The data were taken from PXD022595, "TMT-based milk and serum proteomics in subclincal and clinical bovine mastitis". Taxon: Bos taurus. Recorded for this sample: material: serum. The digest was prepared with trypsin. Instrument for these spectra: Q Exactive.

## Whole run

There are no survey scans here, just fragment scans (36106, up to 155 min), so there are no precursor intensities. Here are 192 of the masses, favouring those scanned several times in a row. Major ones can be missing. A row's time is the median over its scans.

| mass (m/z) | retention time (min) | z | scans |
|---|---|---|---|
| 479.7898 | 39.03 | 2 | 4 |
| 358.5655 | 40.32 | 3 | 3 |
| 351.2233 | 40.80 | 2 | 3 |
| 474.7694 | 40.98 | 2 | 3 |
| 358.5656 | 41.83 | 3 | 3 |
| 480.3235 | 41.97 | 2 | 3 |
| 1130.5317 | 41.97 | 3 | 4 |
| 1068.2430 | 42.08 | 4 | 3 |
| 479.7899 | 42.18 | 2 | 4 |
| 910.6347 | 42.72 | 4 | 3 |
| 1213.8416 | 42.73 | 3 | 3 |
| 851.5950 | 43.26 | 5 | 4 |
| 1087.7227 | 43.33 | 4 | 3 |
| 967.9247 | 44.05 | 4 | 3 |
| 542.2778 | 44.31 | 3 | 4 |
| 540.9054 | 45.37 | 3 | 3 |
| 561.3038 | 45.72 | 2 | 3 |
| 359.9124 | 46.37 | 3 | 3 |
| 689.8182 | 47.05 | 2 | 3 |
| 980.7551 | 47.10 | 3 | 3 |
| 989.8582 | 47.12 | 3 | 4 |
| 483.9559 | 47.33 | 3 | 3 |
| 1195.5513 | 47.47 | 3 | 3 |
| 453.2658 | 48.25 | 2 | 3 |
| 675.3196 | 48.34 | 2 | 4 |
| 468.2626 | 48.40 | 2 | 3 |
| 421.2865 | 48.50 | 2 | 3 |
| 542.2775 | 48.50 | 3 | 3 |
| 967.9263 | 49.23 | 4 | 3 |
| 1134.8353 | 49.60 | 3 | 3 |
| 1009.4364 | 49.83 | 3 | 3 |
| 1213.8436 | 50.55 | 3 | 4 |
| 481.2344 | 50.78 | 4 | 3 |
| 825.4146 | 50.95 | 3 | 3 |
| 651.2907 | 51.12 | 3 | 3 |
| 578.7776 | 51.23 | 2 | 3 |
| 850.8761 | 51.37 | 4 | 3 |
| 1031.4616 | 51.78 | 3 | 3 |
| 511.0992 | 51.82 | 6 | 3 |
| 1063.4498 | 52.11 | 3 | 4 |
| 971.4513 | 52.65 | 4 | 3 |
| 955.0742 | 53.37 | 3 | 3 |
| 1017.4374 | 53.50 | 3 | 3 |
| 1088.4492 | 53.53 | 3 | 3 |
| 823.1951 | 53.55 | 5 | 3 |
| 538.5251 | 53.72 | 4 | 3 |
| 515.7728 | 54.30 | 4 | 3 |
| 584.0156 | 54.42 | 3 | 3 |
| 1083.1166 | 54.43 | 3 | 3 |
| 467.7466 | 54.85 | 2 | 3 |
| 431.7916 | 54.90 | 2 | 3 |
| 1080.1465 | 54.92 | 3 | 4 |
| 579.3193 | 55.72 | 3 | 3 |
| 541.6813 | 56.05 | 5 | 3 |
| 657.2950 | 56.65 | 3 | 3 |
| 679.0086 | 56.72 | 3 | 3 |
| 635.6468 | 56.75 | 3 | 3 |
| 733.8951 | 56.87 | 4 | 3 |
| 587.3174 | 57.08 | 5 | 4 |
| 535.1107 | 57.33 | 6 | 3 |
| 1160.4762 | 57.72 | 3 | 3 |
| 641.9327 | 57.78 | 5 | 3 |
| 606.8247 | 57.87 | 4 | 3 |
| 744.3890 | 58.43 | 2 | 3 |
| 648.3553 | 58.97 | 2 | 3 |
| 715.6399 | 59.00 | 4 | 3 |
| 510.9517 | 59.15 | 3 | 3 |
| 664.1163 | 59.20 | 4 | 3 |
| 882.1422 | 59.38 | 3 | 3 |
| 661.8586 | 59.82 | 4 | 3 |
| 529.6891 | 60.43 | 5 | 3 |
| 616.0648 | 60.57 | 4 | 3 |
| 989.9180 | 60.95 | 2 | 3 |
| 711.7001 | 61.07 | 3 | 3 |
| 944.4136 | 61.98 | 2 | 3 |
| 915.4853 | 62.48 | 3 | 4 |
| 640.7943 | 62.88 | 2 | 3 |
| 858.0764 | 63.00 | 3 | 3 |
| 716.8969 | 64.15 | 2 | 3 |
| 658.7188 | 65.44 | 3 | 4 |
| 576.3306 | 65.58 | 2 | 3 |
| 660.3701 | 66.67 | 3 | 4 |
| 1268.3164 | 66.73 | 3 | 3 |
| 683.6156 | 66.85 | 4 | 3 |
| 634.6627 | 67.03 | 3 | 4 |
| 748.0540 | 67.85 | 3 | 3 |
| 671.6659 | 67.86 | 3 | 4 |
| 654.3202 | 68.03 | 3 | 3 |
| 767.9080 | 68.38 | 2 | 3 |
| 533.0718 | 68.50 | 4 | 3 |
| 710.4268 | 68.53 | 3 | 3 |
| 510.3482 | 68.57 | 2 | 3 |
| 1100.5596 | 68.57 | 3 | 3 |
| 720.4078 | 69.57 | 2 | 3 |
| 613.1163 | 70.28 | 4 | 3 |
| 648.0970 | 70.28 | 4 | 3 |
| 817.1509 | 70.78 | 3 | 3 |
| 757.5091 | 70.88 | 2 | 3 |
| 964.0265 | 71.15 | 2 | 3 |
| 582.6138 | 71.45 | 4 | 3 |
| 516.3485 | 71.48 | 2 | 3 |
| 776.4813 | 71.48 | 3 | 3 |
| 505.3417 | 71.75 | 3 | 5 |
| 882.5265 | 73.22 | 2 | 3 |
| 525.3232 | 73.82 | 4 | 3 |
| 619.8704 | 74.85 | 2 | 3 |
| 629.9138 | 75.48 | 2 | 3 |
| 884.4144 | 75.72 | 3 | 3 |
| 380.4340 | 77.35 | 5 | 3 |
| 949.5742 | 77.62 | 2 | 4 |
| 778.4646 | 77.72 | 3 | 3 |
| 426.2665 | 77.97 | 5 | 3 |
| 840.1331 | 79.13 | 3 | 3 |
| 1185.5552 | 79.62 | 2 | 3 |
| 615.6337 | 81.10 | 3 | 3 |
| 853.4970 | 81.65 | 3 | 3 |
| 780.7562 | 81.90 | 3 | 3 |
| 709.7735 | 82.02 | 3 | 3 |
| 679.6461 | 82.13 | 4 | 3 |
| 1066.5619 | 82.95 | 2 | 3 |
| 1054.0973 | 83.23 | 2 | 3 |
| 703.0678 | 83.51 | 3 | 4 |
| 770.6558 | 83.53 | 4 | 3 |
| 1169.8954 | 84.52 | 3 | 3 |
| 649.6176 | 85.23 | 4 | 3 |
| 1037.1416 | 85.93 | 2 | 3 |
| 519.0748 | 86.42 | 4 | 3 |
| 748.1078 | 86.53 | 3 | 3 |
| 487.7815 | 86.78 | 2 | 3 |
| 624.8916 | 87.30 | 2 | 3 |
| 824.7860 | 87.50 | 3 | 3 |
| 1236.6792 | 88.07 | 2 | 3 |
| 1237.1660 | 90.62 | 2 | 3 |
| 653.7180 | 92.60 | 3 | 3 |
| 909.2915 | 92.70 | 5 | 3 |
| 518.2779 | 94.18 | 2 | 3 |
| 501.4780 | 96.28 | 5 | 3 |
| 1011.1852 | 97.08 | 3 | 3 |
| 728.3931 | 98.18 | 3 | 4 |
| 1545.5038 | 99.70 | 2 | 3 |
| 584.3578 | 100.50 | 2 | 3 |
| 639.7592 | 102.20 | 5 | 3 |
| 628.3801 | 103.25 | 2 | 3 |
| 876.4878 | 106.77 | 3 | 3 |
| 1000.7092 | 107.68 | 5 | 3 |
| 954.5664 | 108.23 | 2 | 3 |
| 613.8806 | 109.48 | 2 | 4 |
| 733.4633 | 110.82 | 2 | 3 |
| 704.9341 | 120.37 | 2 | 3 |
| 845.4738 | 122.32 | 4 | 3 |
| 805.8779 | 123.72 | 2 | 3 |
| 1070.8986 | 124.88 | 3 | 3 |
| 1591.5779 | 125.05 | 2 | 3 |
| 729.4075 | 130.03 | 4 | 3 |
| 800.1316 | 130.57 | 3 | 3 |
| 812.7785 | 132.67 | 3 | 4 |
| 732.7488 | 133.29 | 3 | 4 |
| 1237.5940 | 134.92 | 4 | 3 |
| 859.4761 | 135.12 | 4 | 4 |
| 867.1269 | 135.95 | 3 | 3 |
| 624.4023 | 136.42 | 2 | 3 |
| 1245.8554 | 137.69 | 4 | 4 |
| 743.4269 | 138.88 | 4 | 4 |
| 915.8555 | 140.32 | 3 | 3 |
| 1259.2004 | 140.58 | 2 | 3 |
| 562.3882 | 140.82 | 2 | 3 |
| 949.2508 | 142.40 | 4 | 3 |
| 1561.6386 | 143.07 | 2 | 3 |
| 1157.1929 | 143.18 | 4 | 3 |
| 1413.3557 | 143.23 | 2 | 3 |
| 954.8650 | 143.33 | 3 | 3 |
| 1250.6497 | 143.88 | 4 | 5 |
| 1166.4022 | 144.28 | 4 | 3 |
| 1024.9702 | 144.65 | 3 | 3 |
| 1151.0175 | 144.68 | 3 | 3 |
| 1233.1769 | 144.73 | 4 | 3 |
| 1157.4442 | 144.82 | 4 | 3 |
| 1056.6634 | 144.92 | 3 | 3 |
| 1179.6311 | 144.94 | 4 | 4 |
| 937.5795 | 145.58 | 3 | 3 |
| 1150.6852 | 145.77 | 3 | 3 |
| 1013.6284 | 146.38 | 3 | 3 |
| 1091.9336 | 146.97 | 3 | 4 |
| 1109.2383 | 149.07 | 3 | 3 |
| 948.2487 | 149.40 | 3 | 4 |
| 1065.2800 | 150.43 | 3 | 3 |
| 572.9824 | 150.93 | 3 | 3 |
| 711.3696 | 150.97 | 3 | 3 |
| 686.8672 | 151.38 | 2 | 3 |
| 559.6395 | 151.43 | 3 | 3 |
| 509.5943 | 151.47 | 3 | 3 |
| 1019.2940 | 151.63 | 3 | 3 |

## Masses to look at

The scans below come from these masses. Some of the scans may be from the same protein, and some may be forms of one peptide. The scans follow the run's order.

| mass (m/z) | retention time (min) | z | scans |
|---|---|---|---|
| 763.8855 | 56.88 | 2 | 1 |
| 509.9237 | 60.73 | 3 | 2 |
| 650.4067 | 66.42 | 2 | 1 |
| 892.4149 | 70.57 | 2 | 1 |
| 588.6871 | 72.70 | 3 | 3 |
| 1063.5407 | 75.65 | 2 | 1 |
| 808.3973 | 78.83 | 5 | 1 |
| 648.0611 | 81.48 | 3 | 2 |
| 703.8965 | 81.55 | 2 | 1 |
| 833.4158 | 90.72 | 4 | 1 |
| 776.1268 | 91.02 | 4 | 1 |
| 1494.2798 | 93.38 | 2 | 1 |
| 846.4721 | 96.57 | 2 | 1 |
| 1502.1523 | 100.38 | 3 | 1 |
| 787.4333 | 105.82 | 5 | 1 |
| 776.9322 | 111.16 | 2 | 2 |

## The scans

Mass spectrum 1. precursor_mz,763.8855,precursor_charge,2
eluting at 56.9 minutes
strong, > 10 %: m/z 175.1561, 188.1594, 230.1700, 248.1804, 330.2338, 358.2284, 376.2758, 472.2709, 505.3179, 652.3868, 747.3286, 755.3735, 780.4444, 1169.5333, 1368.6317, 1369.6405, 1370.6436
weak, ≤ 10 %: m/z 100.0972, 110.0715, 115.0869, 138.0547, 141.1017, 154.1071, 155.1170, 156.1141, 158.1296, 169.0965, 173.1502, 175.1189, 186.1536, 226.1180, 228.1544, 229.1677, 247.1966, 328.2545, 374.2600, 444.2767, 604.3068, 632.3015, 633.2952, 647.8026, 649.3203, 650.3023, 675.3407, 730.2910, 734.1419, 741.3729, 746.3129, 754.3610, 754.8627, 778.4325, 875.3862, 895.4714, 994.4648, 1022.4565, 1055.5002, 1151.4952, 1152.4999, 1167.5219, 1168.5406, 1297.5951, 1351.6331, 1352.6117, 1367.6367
Peak annotations:
376.2758: y1 +K(+229.16)
505.3179: y2 +E
652.3868: y3 +F
780.4444: y4 +Q
895.4714: y5 +D
1055.5002: y6 +C(+57.02)
358.2284: b1 +(+229.16)-Q
472.2709: b2 +N
632.3015: b3 +C(+57.02)
747.3286: b4 +D
875.3862: b5 +Q
1022.4565: b6 +F
1151.4952: b7 +E
330.2338: a1
444.2767: a2
604.3068: a3
994.4648: a6
755.3735: p-NH3++
230.1700: intact tag
1152.4999: b7 isotope
Best hit: (+229.16)-QNC(+57.02)DQFEK(+229.16)
Certainty: 99%
Next best: n/a

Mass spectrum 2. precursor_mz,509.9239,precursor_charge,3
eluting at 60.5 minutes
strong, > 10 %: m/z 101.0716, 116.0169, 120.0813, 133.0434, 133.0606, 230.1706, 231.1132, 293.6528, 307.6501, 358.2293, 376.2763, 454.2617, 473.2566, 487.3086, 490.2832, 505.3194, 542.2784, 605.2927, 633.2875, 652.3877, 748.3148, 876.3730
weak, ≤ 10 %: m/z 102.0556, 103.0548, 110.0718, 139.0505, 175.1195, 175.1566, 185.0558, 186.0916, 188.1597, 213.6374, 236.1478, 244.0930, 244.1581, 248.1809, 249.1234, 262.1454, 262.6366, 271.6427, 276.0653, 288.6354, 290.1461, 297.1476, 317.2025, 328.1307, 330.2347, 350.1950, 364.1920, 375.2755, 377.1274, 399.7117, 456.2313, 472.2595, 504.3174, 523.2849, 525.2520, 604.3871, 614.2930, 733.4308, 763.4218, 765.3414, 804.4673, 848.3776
Relative to scan 1, this peptide measures about 0.99 Da heavier. The peaks in common include that scan's b1, y1, y2 and y3. Shifted by that mass: scan 1's b2 to 473.2566, b3 to 633.2875, b4 to 748.3148, b5 to 876.3730.
Peak annotations:
376.2763: y1 +K(+229.16)
505.3194: y2 +E
652.3877: y3 +F
358.2293: b1 +(+229.16)-Q
473.2566: b2 +N(+0.98)
633.2875: b3 +C(+57.02)
748.3148: b4 +D
876.3730: b5 +Q
487.3086: y2-H2O
244.1581: y2-H2O++
763.4218: y4-NH3
456.2313: b2-NH3
330.2347: a1
605.2927: a3
848.3776: a5
244.0930: internal DQ
276.0653: internal N(+0.98)C(+57.02)
101.0716: Imm-Q
102.0556: Imm-E
120.0813: Imm-F
133.0434: Imm-C(cam)
230.1706: intact tag
Best hit: (+229.16)-QN(+0.98)C(+57.02)DQFEK(+229.16)
Certainty: 99%
Next best: n/a

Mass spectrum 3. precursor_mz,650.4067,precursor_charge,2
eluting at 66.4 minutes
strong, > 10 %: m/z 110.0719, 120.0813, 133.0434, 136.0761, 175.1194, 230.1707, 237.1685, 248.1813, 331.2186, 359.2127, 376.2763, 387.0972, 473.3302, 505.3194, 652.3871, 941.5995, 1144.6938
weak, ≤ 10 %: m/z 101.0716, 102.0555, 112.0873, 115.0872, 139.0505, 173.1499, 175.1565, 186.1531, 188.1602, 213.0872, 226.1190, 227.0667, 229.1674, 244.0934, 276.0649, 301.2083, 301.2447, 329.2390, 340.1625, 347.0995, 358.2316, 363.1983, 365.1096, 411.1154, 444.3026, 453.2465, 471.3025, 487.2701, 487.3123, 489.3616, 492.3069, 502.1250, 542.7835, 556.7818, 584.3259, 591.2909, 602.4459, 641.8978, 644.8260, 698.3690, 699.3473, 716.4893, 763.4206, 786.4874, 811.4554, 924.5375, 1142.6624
Peak annotations:
376.2763: y1 +K(+229.16)
489.3616: y2 +I
602.4459: y3 +L
716.4893: y4 +N
941.5995: y6 +PQ
471.3025: y6++
359.2127: b1 +(+229.16)-E
584.3259: b3 +PQ
698.3690: b4 +N
811.4554: b5 +L
924.5375: b6 +I
331.2186: a1
641.8978: p-NH3++
340.1625: internal PQN
453.2465: internal PQNL
101.0716: Imm-Q
102.0555: Imm-E
230.1707: intact tag
Best hit: (+229.16)-EPQNLIK(+229.16)
Certainty: 95%
Next best: n/a

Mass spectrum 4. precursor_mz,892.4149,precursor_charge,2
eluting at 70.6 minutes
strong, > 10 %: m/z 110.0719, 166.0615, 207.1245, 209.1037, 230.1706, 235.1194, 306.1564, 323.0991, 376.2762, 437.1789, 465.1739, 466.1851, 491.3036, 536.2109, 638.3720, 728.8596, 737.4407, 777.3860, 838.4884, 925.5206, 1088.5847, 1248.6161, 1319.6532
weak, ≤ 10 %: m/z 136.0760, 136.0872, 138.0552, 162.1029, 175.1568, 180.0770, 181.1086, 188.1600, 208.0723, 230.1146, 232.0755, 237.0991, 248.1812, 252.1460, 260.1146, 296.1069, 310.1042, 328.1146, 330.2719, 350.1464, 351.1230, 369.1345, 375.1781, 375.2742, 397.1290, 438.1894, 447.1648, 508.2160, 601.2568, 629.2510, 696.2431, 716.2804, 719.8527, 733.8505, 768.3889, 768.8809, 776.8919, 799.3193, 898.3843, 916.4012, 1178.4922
Peak annotations:
376.2762: y1 +K(+229.16)
491.3036: y2 +D
638.3720: y3 +F
737.4407: y4 +V
838.4884: y5 +T
925.5206: y6 +S
1088.5847: y7 +Y
1248.6161: y8 +C(+57.02)
1319.6532: y9 +A
728.8596: y10++ +H
777.3860: y11++ +P
328.1146: b3 +DDP
465.1739: b4 +H
536.2109: b5 +A
696.2431: b6 +C(+57.02)
719.8527: y10-H2O++
310.1042: b3-H2O
447.1648: b4-H2O
437.1789: a4
508.2160: a5
181.1086: internal HA-CO
207.1245: internal PH-CO
209.1037: internal HA
232.0755: internal AC(+57.02)
235.1194: internal PH
306.1564: internal PHA
350.1464: internal DPH
369.1345: internal HAC(+57.02)
466.1851: internal PHAC(+57.02)
629.2510: internal PHAC(+57.02)Y
716.2804: internal PHAC(+57.02)YS
110.0719: Imm-H
136.0760: Imm-Y
230.1706: intact tag
Best hit: DDPHAC(+57.02)YSTVFDK(+229.16)
Certainty: 99%
Next best: n/a

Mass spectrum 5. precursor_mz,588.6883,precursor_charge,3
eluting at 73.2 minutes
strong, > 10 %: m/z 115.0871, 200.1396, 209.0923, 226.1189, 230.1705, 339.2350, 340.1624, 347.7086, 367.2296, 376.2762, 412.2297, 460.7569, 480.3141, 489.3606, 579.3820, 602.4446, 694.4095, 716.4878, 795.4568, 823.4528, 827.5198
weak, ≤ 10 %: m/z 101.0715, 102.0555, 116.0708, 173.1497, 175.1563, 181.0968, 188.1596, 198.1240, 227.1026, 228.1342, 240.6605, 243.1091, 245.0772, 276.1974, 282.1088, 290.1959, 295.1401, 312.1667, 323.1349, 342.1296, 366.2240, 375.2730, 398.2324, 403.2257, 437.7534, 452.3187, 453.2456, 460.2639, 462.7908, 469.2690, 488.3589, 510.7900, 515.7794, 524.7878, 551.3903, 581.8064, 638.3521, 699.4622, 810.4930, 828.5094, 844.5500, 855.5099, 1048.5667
Relative to scan 3, this peptide measures about 464.24 Da heavier. The peaks in common include scan 3's y1, y2, y3 and y4. Shifted by that mass: that scan's b1 to 823.4528 (b5 here), b3 to 1048.5667 (b7 here).
Peak annotations:
376.2762: y1 +K(+229.16)
489.3606: y2 +I
602.4446: y3 +L
716.4878: y4 +N
844.5500: y5 +Q
367.2296: b1 +(+229.16)-H
480.3141: b2 +L
240.6605: b2++
579.3820: b3 +V
290.1959: b3++
694.4095: b4 +D
347.7086: b4++
823.4528: b5 +E
412.2297: b5++
460.7569: b6++ +P
1048.5667: b7 +Q
524.7878: b7++
581.8064: b8++ +N
638.3521: b9++ +L
699.4622: y4-NH3
827.5198: y5-NH3
462.7908: y6-NH3++
403.2257: b5-H2O++
515.7794: b7-H2O++
339.2350: a1
452.3187: a2
551.3903: a3
795.4568: a5
198.1240: internal PQ-CO
200.1396: internal NL-CO
209.0923: internal EP-H2O
226.1189: internal PQ
227.1026: internal EP
228.1342: internal NL
243.1091: internal QN
245.0772: internal DE
340.1624: internal PQN
342.1296: internal DEP
453.2456: internal PQNL
101.0715: Imm-Q
102.0555: Imm-E
230.1705: intact tag
Best hit: (+229.16)-HLVDEPQNLIK(+229.16)
Certainty: 99%
Next best: n/a

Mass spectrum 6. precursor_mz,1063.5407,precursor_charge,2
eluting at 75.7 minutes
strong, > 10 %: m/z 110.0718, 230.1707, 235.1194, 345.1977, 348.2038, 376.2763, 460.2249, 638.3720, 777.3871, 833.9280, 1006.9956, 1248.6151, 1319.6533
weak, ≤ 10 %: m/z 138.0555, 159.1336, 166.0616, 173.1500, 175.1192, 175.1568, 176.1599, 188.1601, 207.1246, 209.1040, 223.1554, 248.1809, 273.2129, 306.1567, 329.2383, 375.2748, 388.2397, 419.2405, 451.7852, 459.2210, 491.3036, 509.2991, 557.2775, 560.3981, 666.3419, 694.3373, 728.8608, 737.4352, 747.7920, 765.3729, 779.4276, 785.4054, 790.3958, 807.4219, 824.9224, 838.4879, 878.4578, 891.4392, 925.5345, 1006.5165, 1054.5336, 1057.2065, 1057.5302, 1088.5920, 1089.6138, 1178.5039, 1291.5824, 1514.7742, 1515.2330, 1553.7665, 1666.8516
Peak annotations:
785.4054: y11++
1666.8516: y12 +P
833.9280: y12++
891.4392: y13++ +D
345.1977: b1 +(+229.16)-D
460.2249: b2 +D
557.2775: b3 +P
694.3373: b4 +H
765.3729: b5 +A
824.9224: y12-H2O++
666.3419: a4
1054.5336: p-H2O++
306.1567: internal PHA
110.0718: Imm-H
230.1707: intact tag
Best hit: (+229.16)-DDPHAC(+57.02)YSTVFDK(+229.16)L
Certainty: 45%
Next best: n/a

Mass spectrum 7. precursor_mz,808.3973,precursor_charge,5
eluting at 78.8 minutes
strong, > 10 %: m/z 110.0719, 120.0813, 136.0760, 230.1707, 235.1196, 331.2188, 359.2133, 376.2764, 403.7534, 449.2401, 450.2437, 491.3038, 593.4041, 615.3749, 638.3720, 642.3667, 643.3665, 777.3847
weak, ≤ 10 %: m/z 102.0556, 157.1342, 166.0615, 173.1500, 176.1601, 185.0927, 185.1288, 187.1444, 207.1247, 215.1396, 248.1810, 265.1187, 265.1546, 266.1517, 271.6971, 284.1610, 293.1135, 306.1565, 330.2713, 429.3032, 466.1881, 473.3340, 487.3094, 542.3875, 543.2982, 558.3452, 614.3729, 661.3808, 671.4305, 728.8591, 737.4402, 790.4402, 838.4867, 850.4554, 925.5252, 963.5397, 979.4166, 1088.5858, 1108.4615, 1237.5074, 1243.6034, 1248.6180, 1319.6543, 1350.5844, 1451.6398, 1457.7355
Against scan 4, this peptide measures about 2254.13 Da heavier. Shared peaks include that scan's y4, y5, y6, y7, y8, y9, y10++ and y11++.
Peak annotations:
376.2764: y1 +K(+229.16)
491.3038: y2 +D
638.3720: y3 +F
737.4402: y4 +V
838.4867: y5 +T
925.5252: y6 +S
1088.5858: y7 +Y
1248.6180: y8 +C(+57.02)
1319.6543: y9 +A
728.8591: y10++ +H
777.3847: y11++ +P
185.1288: b2 +LA
542.3875: b3 +K(+229.16)
271.6971: b3++
671.4305: b4 +E
963.5397: b6 +YE
157.1342: a2
306.1565: internal PHA
466.1881: internal PHAC(+57.02)
558.3452: internal AK(+229.16)E
102.0556: Imm-E
110.0719: Imm-H
120.0813: Imm-F
136.0760: Imm-Y
230.1707: intact tag
Best hit: LAK(+229.16)EYEATLEEC(+57.02)C(+57.02)AK(+229.16)DDPHAC(+57.02)YSTVFDK(+229.16)
Certainty: 99%
Next best: n/a

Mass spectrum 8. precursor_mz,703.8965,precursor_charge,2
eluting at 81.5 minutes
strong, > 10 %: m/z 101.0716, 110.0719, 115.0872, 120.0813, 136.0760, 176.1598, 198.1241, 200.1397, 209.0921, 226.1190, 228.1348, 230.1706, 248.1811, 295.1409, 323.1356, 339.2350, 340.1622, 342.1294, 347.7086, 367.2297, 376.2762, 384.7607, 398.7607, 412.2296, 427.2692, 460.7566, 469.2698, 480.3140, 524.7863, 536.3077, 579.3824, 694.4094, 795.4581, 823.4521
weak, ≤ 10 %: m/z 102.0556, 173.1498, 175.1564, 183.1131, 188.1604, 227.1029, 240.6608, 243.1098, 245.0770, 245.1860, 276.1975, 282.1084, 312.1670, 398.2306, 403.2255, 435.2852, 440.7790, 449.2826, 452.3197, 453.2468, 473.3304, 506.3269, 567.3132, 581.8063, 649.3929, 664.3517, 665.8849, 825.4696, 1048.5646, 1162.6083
Compared with scan 5, this peptide measures about 357.26 Da lighter. The peaks in common include that scan's b3, b4, b5, b5++, b6++, b7, b7++ and b8++. Shifted by that mass: that scan's y3 to 245.1860 (y2 here).
Peak annotations:
245.1860: y2 +LI
367.2297: b1 +(+229.16)-H
480.3140: b2 +L
579.3824: b3 +V
694.4094: b4 +D
823.4521: b5 +E
412.2296: b5++
460.7566: b6++ +P
1048.5646: b7 +Q
524.7863: b7++
1162.6083: b8 +N
581.8063: b8++
567.3132: y5-NH3
403.2255: b5-H2O++
339.2350: a1
452.3197: a2
795.4581: a5
340.1622: internal PQN
342.1294: internal DEP
453.2468: internal PQNL
101.0716: Imm-Q
102.0556: Imm-E
110.0719: Imm-H
230.1706: intact tag
Best hit: (+229.16)-HLVDEPQNLI
Certainty: 99%
Next best: n/a

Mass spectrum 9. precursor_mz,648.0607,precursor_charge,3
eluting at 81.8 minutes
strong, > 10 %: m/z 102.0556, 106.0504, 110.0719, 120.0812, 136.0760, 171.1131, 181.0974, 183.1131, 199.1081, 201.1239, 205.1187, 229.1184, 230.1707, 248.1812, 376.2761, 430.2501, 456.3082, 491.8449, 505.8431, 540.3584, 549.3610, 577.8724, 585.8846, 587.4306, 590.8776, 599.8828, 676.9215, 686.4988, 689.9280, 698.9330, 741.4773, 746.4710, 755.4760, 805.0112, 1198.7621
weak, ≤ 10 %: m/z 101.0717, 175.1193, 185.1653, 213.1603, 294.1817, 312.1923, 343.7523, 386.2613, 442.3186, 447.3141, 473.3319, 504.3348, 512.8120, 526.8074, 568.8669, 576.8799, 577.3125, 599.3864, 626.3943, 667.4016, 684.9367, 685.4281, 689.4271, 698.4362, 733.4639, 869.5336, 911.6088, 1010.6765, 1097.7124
Peak annotations:
106.0504: y1 +S
205.1187: y2 +V
587.4306: b1 +(+229.16)-K(+229.16)
686.4988: b2 +V
343.7523: b2++
911.6088: b4 +PQ
456.3082: b4++
1010.6765: b5 +V
505.8431: b5++
1097.7124: b6 +S
549.3610: b6++
1198.7621: b7 +T
599.8828: b7++
698.9330: b9++ +PT
755.4760: b10++ +L
805.0112: b11++ +V
869.5336: b12++ +E
540.3584: b6-H2O++
590.8776: b7-H2O++
689.9280: b9-H2O++
746.4710: b10-H2O++
171.1131: internal TP-CO
181.0974: internal TP-H2O
185.1653: internal LV-CO
199.1081: internal TP
201.1239: internal VE-CO
213.1603: internal LV
229.1184: internal VE
294.1817: internal PTL-H2O
312.1923: internal PTL
101.0717: Imm-Q
102.0556: Imm-E
230.1707: intact tag
Best hit: (+229.16)-K(+229.16)VPQVSTPTLVEVS
Certainty: 99%
Next best: n/a

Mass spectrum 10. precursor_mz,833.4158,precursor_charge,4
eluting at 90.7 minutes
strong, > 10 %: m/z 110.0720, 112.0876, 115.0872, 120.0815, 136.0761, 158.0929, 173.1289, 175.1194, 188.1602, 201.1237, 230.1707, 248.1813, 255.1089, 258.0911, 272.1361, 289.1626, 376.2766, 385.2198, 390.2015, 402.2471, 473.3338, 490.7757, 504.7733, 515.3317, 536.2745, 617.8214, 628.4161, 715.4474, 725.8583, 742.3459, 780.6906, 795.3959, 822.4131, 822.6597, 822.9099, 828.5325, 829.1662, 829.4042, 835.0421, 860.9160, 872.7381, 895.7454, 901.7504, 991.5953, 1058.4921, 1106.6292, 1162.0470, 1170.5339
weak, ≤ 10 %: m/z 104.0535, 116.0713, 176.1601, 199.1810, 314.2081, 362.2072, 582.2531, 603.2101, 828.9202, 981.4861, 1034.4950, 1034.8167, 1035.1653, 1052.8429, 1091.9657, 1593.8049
Peak annotations:
175.1194: y1 +R
289.1626: y2 +N
402.2471: y3 +L
515.3317: y4 +I
628.4161: y5 +L
715.4474: y6 +S
828.5325: y7 +L
991.5953: y8 +Y
1106.6292: y9 +D
1593.8049: y13
390.2015: b1 +(+229.16)-C(+57.02)
504.7733: b4++ +C(+57.02)TK(+229.16)
617.8214: b6++ +PE
725.8583: b8++ +SE
536.2745: b9+++ +R
742.3459: b14+++
1170.5339: b15++ +D
780.6906: b15+++
835.0421: b16+++ +Y
872.7381: b17+++ +L
901.7504: b18+++ +S
1052.8429: b22+++
158.0929: y1-NH3
272.1361: y2-NH3
385.2198: y3-NH3
795.3959: b9-NH3++
860.9160: b10-NH3++
362.2072: a1
828.9202: p-H2O++++
829.1662: p-NH3++++
173.1289: internal LS-CO
201.1237: internal LS
258.0911: internal PC(+57.02)
314.2081: internal LSL
603.2101: internal PC(+57.02)TED
104.0535: Imm-M
112.0876: Imm-R-NH3
136.0761: Imm-Y
230.1707: intact tag
Best hit: (+229.16)-C(+57.02)C(+57.02)TK(+229.16)PESERMPC(+57.02)TEDYLSLILNR
Certainty: 99%
Next best: n/a

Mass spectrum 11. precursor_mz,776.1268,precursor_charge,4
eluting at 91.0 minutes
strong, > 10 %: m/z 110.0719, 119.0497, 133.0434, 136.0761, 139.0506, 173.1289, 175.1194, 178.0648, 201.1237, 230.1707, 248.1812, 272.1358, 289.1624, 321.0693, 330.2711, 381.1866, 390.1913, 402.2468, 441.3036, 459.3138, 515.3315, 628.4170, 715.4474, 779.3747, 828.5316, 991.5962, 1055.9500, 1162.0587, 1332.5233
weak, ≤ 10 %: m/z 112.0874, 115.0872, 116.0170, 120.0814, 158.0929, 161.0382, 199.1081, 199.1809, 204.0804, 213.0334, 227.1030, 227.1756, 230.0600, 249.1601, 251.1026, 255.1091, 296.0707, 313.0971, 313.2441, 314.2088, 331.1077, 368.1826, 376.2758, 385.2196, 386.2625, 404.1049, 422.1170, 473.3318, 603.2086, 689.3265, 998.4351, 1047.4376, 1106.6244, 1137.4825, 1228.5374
Compared with scan 10, this peptide measures about 229.16 Da lighter. Shared peaks include that scan's y2, y3, y4, y5, y6, y7, y8 and y9. Shifted by that mass, divided by the ion's charge: scan 10's b4++ to 390.1913, b15++ to 1055.9500.
Peak annotations:
175.1194: y1 +R
289.1624: y2 +N
402.2468: y3 +L
515.3315: y4 +I
628.4170: y5 +L
715.4474: y6 +S
828.5316: y7 +L
991.5962: y8 +Y
1106.6244: y9 +D
1162.0587: y19++
321.0693: b2 +C(+57.02)C(+57.02)
422.1170: b3 +T
779.3747: b4 +K(+229.16)
390.1913: b4++
689.3265: b9++
998.4351: b14++
1055.9500: b15++ +D
1137.4825: b16++ +Y
158.0929: y1-NH3
272.1358: y2-NH3
385.2196: y3-NH3
404.1049: b3-H2O
381.1866: b4-H2O++
1047.4376: b15-NH3++
1228.5374: b18-H2O++
133.0434: a1
173.1289: internal LS-CO
199.1081: internal PE-CO
199.1809: internal LI-CO
201.1237: internal LS
227.1030: internal PE
227.1756: internal LI
314.2088: internal LSL
441.3036: internal TK(+229.16)-H2O
459.3138: internal TK(+229.16)
603.2086: internal PC(+57.02)TED
112.0874: Imm-R-NH3
136.0761: Imm-Y
230.1707: intact tag
Best hit: C(+57.02)C(+57.02)TK(+229.16)PESERMPC(+57.02)TEDYLSLILNR
Certainty: 99%
Next best: n/a

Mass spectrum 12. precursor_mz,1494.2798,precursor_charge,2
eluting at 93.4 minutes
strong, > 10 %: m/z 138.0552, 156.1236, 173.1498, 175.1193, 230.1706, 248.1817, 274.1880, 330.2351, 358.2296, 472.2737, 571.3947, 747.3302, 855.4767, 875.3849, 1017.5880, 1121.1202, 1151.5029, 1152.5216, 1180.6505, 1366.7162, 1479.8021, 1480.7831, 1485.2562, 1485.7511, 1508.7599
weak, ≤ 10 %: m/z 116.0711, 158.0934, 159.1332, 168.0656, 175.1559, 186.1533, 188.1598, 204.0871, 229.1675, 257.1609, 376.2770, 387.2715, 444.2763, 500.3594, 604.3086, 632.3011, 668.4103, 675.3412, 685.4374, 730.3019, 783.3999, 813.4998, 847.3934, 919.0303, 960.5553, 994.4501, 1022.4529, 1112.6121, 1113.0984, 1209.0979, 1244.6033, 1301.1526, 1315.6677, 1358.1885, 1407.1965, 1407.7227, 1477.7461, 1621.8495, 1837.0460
Against scan 1, this peptide measures about 1460.79 Da heavier. The peaks in common include scan 1's b1, b2, b3, b4, b5, b6 and b7. Shifted by that mass: that scan's y1 to 1837.0460 (y14 here).
Peak annotations:
175.1193: y1 +R
274.1880: y2 +V
387.2715: y3 +I
500.3594: y4 +L
571.3947: y5 +A
685.4374: y6 +N
813.4998: y7 +Q
960.5553: y8 +F
1017.5880: y9 +G
1180.6505: y10 +Y
1366.7162: y12 +GE
1479.8021: y13 +L
1837.0460: y14 +K(+229.16)
919.0303: y14++
1121.1202: y17++ +QFE
1315.6677: y20++ +NC(+57.02)D
358.2296: b1 +(+229.16)-Q
472.2737: b2 +N
632.3011: b3 +C(+57.02)
747.3302: b4 +D
875.3849: b5 +Q
1022.4529: b6 +F
1151.5029: b7 +E
1508.7599: b8 +K(+229.16)
1621.8495: b9 +L
1209.0979: b16++
1244.6033: b17++ +A
1301.1526: b18++ +L
158.0934: y1-NH3
257.1609: y2-NH3
668.4103: y6-NH3
675.3412: y12-NH3++
1112.6121: y17-NH3++
730.3019: b4-NH3
330.2351: a1
444.2763: a2
604.3086: a3
847.3934: a5
1485.2562: p-H2O++
1485.7511: p-NH3++
230.1706: intact tag
Best hit: (+229.16)-QNC(+57.02)DQFEK(+229.16)LGEYGFQNALIVR
Certainty: 99%
Next best: n/a

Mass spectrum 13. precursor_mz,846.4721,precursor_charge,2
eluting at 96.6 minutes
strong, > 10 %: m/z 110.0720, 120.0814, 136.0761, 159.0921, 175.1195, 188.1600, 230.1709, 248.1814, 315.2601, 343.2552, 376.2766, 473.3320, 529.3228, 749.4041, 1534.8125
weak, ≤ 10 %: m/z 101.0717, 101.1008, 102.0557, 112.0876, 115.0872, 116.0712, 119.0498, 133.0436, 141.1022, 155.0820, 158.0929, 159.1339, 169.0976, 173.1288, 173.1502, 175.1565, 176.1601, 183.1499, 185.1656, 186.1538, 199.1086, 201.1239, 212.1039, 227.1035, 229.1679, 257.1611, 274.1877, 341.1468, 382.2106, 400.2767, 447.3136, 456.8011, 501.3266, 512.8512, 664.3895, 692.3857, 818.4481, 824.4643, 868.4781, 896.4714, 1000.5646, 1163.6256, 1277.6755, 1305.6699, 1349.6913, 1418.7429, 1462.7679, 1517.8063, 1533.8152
Peak annotations:
175.1195: y1 +R
274.1877: y2 +V
1000.5646: y9
1163.6256: y10 +Y
1349.6913: y12 +GE
343.2552: b1 +(+229.16)-L
400.2767: b2 +G
529.3228: b3 +E
692.3857: b4 +Y
749.4041: b5 +G
896.4714: b6 +F
1305.6699: b10
1418.7429: b11 +I
1517.8063: b12 +V
158.0929: y1-NH3
257.1611: y2-NH3
315.2601: a1
501.3266: a3
664.3895: a4
868.4781: a6
1277.6755: a10
101.0717: Imm-Q
102.0557: Imm-E
112.0876: Imm-R-NH3
120.0814: Imm-F
136.0761: Imm-Y
230.1709: intact tag
Best hit: (+229.16)-LGEYGFQN(-17.03)ALIVR
Certainty: 50%
Next best: (+229.16)-LGEYGFQ(-17.03)NALIVR (20%)
Localization is not certain.

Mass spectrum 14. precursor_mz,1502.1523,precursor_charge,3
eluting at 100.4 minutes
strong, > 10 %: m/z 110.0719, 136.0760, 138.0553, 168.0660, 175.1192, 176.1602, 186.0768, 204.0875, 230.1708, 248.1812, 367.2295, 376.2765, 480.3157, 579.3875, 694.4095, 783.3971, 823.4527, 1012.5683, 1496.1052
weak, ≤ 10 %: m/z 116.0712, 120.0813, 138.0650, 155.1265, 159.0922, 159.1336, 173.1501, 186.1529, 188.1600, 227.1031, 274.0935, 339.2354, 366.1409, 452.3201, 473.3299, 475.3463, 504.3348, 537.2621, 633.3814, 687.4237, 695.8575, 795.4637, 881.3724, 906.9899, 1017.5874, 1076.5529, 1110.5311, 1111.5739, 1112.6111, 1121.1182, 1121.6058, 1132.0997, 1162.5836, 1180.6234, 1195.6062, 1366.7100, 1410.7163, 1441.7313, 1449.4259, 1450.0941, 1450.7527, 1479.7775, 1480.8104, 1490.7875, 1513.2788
Peak annotations:
175.1192: y1 +R
1017.5874: y9
1366.7100: y12 +GEY
1121.1182: y17++
367.2295: b1 +(+229.16)-H
480.3157: b2 +L
579.3875: b3 +V
694.4095: b4 +D
823.4527: b5 +E
1132.0997: b15++
1112.6111: y17-NH3++
339.2354: a1
452.3201: a2
110.0719: Imm-H
120.0813: Imm-F
136.0760: Imm-Y
230.1708: intact tag
Best hit: (+229.16)-HLVDEPQNLIK(+229.16)QNC(+57.02)DQFEK(+229.16)LGEYGFQNALIVR via the M+1 peak
Certainty: 85%
Next best: n/a

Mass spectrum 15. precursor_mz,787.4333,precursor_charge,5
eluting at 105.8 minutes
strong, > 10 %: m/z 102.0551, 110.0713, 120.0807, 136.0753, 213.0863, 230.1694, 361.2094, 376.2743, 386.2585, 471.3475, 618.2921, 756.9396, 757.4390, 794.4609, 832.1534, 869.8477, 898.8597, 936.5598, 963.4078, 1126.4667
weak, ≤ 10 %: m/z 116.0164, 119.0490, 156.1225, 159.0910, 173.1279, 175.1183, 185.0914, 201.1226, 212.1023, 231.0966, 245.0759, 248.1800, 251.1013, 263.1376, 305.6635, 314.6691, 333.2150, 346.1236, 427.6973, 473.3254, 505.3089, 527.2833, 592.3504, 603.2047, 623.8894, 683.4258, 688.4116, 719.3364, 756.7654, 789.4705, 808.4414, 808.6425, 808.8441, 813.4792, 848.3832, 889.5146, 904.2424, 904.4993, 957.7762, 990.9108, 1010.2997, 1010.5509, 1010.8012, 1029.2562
Peak annotations:
376.2743: y1 +K(+229.16)
592.3504: y3 +SE
889.5146: y6 +TPV
623.8894: y7++ +K(+229.16)
688.4116: y8++ +E
756.9396: y9++ +H
813.4792: y10++ +L
756.7654: y15+++
794.4609: y16+++ +L
832.1534: y17+++ +I
869.8477: y18+++ +L
898.8597: y19+++ +S
936.5598: y20+++ +L
990.9108: y21+++ +Y
1029.2562: y22+++ +D
361.2094: b1 +(+229.16)-M
618.2921: b3 +PC(+57.02)
719.3364: b4 +T
848.3832: b5 +E
963.4078: b6 +D
1126.4667: b7 +Y
333.2150: a1
173.1279: internal LS-CO
201.1226: internal LS
213.0863: internal TE-H2O
231.0966: internal TE
245.0759: internal ED
346.1236: internal TED
603.2047: internal PC(+57.02)TED
102.0551: Imm-E
110.0713: Imm-H
136.0753: Imm-Y
230.1694: intact tag
757.4390: y9++ isotope
Best hit: (+229.16)-MPC(+57.02)TEDYLSLILNRLC(+57.02)VLHEK(+229.16)TPVSEK(+229.16)
Certainty: 99%
Next best: n/a

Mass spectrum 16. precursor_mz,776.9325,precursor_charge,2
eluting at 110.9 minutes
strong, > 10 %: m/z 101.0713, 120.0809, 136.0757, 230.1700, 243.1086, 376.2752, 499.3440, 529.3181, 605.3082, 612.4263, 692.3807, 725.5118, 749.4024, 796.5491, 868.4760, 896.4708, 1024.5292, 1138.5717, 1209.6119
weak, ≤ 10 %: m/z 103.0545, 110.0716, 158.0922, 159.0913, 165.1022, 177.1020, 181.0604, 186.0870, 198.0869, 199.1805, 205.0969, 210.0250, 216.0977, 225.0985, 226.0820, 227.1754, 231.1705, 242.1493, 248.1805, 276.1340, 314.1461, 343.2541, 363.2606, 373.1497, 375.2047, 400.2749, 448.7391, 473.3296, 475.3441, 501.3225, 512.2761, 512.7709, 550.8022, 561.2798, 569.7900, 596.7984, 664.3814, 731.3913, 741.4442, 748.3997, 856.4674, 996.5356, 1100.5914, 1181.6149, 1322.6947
Peak annotations:
231.1705: y2 +IV
343.2541: b1 +(+229.16)-L
400.2749: b2 +G
529.3181: b3 +E
692.3807: b4 +Y
749.4024: b5 +G
896.4708: b6 +F
1024.5292: b7 +Q
1138.5717: b8 +N
1209.6119: b9 +A
1322.6947: b10 +L
731.3913: b5-H2O
501.3225: a3
664.3814: a4
868.4760: a6
996.5356: a7
1181.6149: a9
158.0922: internal NA-CO
177.1020: internal GF-CO
186.0870: internal NA
199.1805: internal LI-CO
205.0969: internal GF
227.1754: internal LI
243.1086: internal QN
276.1340: internal FQ
314.1461: internal QNA
101.0713: Imm-Q
120.0809: Imm-F
136.0757: Imm-Y
230.1700: intact tag
Best hit: (+229.16)-LGEYGFQNALIV
Certainty: 99%
Next best: n/a

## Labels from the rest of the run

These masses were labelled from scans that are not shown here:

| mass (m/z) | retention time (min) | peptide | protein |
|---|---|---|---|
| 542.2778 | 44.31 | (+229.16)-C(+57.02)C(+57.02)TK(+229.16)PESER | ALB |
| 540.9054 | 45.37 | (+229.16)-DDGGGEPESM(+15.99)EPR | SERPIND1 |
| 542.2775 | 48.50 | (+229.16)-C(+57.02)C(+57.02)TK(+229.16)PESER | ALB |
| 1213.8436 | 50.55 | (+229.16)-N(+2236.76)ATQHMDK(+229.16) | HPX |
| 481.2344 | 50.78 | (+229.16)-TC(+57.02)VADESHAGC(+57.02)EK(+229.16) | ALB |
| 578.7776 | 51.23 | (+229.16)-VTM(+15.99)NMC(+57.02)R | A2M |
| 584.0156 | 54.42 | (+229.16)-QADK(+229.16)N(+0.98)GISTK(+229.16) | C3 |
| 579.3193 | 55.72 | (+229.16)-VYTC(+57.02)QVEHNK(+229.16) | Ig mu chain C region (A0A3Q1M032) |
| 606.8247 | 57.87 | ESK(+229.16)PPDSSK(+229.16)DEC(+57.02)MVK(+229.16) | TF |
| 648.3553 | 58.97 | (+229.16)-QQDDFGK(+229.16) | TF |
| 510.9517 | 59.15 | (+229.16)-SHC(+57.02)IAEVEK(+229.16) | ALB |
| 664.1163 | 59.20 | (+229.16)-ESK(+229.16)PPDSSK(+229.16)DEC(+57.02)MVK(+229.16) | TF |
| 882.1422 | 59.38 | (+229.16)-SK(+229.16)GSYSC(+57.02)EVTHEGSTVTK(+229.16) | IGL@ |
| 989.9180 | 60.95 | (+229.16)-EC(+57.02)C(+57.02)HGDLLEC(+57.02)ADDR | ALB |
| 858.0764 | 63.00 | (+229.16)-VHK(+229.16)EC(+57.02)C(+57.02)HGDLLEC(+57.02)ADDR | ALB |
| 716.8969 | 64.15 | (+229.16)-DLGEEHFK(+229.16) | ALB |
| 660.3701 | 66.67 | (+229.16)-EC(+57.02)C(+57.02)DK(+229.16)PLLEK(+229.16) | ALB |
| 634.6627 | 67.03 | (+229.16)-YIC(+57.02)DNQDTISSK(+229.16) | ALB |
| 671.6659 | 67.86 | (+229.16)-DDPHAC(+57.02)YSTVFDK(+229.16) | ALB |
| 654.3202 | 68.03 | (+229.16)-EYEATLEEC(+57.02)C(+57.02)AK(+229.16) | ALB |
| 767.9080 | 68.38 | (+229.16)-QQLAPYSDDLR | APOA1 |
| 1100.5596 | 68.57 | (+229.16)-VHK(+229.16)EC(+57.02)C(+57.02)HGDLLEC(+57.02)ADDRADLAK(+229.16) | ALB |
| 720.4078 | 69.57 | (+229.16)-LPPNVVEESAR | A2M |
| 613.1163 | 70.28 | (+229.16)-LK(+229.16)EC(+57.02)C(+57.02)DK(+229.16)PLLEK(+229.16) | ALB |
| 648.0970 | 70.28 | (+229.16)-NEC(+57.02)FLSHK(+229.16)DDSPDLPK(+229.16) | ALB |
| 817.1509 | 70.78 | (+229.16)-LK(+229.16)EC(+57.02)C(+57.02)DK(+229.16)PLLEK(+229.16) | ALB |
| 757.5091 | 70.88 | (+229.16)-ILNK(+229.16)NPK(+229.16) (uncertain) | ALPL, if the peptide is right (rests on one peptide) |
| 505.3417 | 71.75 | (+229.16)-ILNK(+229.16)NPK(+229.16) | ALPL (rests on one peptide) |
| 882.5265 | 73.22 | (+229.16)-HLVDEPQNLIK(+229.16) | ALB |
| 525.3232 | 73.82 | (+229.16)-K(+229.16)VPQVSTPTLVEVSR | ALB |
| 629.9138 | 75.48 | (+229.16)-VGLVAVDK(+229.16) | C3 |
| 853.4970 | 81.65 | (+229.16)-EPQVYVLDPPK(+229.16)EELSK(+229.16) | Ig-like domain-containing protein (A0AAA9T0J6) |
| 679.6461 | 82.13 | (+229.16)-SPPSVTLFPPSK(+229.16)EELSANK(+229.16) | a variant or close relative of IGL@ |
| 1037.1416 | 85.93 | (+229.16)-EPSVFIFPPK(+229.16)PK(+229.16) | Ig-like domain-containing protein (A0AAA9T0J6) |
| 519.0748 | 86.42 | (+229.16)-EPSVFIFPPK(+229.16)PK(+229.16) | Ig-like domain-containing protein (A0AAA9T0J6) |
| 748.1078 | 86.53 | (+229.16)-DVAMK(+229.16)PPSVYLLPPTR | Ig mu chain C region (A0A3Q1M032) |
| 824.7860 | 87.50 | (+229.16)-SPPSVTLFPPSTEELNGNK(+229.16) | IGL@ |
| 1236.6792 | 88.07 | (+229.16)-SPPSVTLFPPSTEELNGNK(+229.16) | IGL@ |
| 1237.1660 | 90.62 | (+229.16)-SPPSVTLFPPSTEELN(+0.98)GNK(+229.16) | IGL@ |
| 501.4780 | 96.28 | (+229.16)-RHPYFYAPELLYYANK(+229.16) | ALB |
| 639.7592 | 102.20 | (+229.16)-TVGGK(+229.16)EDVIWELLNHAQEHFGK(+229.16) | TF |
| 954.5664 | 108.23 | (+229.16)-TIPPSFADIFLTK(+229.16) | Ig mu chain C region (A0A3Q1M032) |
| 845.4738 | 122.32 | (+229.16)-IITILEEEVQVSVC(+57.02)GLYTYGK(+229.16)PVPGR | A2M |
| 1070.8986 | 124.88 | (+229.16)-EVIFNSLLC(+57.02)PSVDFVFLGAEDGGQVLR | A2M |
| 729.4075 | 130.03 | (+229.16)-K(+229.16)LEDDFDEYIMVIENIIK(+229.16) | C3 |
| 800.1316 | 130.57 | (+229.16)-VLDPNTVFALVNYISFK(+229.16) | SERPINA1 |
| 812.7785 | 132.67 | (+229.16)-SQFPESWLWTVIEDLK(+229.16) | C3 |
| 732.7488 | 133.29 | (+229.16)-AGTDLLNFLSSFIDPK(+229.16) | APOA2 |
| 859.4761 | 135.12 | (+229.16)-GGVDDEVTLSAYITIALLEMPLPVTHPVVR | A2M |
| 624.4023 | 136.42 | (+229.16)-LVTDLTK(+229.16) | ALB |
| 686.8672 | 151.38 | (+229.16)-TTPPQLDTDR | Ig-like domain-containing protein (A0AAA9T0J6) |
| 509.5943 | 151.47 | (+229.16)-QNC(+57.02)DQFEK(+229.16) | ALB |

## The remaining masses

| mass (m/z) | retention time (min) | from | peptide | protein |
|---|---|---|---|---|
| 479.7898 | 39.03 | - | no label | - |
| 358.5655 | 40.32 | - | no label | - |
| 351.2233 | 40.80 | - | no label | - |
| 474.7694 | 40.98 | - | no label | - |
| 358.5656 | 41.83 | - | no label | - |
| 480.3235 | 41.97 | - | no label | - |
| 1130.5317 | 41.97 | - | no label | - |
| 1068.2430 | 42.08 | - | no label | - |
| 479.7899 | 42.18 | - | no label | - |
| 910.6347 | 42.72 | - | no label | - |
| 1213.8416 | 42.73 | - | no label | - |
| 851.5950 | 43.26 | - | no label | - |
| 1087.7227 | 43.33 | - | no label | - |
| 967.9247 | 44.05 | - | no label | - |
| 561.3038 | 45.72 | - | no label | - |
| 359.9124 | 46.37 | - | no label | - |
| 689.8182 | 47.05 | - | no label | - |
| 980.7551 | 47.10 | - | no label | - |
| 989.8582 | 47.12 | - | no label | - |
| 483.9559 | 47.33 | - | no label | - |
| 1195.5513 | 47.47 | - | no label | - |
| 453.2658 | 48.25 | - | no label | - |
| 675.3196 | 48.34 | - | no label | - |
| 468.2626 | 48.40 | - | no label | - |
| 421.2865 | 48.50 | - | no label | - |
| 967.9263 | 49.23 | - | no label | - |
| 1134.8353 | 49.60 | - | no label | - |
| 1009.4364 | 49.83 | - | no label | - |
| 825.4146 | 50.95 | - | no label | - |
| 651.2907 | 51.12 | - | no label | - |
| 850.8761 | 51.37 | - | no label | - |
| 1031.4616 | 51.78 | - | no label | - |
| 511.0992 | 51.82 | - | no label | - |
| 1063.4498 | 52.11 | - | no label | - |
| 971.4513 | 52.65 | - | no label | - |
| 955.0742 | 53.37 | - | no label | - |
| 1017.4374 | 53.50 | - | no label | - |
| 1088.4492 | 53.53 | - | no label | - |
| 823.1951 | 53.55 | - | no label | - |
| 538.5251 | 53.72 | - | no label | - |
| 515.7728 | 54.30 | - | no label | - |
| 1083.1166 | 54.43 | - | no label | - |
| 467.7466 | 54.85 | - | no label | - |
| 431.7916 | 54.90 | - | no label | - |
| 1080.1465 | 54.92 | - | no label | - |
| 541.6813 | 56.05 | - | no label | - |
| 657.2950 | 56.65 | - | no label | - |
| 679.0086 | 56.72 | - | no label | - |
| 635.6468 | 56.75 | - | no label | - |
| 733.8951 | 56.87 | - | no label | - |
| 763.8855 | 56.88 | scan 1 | (+229.16)-QNC(+57.02)DQFEK(+229.16) | ALB |
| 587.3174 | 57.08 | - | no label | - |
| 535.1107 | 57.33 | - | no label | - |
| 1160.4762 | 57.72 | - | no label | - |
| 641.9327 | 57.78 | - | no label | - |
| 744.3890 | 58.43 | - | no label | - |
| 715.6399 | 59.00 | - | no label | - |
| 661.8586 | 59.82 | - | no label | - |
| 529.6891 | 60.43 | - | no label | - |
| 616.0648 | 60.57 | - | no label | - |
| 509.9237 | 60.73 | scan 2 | (+229.16)-QN(+0.98)C(+57.02)DQFEK(+229.16) | ALB |
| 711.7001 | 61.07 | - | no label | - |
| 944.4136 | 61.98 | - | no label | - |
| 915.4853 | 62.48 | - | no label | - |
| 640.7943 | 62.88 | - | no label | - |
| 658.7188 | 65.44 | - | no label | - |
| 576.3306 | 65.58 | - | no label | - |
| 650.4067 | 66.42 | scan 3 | (+229.16)-EPQNLIK(+229.16) | ALB |
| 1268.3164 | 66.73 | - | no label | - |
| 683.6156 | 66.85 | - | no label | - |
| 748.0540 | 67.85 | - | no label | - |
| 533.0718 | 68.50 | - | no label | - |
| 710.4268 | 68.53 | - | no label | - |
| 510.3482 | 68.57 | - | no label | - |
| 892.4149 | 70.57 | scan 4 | DDPHAC(+57.02)YSTVFDK(+229.16) | ALB |
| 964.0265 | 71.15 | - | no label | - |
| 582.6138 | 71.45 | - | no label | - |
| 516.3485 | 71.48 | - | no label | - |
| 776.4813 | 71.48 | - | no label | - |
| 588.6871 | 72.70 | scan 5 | (+229.16)-HLVDEPQNLIK(+229.16) | ALB |
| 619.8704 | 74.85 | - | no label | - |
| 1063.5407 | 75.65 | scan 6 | (+229.16)-DDPHAC(+57.02)YSTVFDK(+229.16)L (only a guess) | ALB, if the peptide is right |
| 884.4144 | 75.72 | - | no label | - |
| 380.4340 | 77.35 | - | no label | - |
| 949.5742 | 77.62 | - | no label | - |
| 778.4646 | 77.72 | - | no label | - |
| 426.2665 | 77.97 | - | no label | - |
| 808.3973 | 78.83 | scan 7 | LAK(+229.16)EYEATLEEC(+57.02)C(+57.02)AK(+229.16)DDPHAC(+57.02)YSTVFDK(+229.16) | ALB |
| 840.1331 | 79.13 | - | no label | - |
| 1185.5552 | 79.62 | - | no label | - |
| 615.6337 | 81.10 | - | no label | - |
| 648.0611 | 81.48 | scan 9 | (+229.16)-K(+229.16)VPQVSTPTLVEVS | ALB |
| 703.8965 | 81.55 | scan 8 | (+229.16)-HLVDEPQNLI | ALB |
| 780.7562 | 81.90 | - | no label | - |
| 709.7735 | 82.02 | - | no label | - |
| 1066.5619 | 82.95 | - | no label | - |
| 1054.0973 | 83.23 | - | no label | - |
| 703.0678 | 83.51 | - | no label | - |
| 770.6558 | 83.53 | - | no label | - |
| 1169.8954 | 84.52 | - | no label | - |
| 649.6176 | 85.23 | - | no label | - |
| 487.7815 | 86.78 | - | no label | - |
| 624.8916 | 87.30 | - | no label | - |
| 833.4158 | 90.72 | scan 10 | (+229.16)-C(+57.02)C(+57.02)TK(+229.16)PESERMPC(+57.02)TEDYLSLILNR | ALB |
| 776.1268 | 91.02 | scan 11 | C(+57.02)C(+57.02)TK(+229.16)PESERMPC(+57.02)TEDYLSLILNR | ALB |
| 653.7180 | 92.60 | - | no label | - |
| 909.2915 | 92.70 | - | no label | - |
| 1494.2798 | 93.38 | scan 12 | (+229.16)-QNC(+57.02)DQFEK(+229.16)LGEYGFQNALIVR | ALB |
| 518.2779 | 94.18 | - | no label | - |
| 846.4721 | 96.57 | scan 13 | (+229.16)-LGEYGFQN(-17.03)ALIVR (uncertain) | ALB, if the peptide is right |
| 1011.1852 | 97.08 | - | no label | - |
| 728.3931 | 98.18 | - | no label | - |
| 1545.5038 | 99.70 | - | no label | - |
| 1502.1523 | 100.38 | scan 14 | (+229.16)-HLVDEPQNLIK(+229.16)QNC(+57.02)DQFEK(+229.16)LGEYGFQNALIVR via the M+1 peak | ALB |
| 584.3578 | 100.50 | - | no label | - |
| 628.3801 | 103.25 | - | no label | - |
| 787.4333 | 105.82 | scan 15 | (+229.16)-MPC(+57.02)TEDYLSLILNRLC(+57.02)VLHEK(+229.16)TPVSEK(+229.16) | ALB |
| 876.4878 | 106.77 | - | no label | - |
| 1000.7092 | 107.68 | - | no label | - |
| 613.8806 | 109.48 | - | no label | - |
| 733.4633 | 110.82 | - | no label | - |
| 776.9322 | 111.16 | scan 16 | (+229.16)-LGEYGFQNALIV | ALB |
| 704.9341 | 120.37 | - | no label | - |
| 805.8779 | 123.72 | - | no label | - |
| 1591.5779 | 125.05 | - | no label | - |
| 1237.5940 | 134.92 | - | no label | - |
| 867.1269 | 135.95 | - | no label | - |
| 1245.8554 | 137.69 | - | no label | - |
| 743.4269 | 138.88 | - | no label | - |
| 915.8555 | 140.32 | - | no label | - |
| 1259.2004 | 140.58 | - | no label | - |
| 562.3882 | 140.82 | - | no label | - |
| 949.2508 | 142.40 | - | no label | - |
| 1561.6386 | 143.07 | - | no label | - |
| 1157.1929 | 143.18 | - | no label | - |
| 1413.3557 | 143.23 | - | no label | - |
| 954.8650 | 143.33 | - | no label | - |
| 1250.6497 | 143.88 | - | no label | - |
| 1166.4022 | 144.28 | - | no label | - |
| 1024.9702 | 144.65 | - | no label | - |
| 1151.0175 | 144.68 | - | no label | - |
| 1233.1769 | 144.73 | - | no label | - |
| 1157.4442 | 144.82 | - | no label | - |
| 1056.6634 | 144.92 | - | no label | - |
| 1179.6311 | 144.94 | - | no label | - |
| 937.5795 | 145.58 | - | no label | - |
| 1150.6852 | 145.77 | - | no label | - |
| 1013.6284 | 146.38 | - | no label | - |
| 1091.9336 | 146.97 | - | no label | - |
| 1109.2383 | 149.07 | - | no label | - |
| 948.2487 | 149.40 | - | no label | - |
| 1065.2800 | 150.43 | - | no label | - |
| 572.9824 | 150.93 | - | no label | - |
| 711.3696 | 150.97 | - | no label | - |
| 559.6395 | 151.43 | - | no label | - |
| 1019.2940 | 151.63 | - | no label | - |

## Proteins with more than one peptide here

- Scans 1, 2, 3, 4, 5, 7, 8, 9, 10, 11, 12, 14, 15 and 16: 12 peptides of Albumin (ALB, P02769). These scans cover residues 372-399, 402-433, 437-450 and 460-495 of its 607 residues. Scans 6 and 13 may belong here too.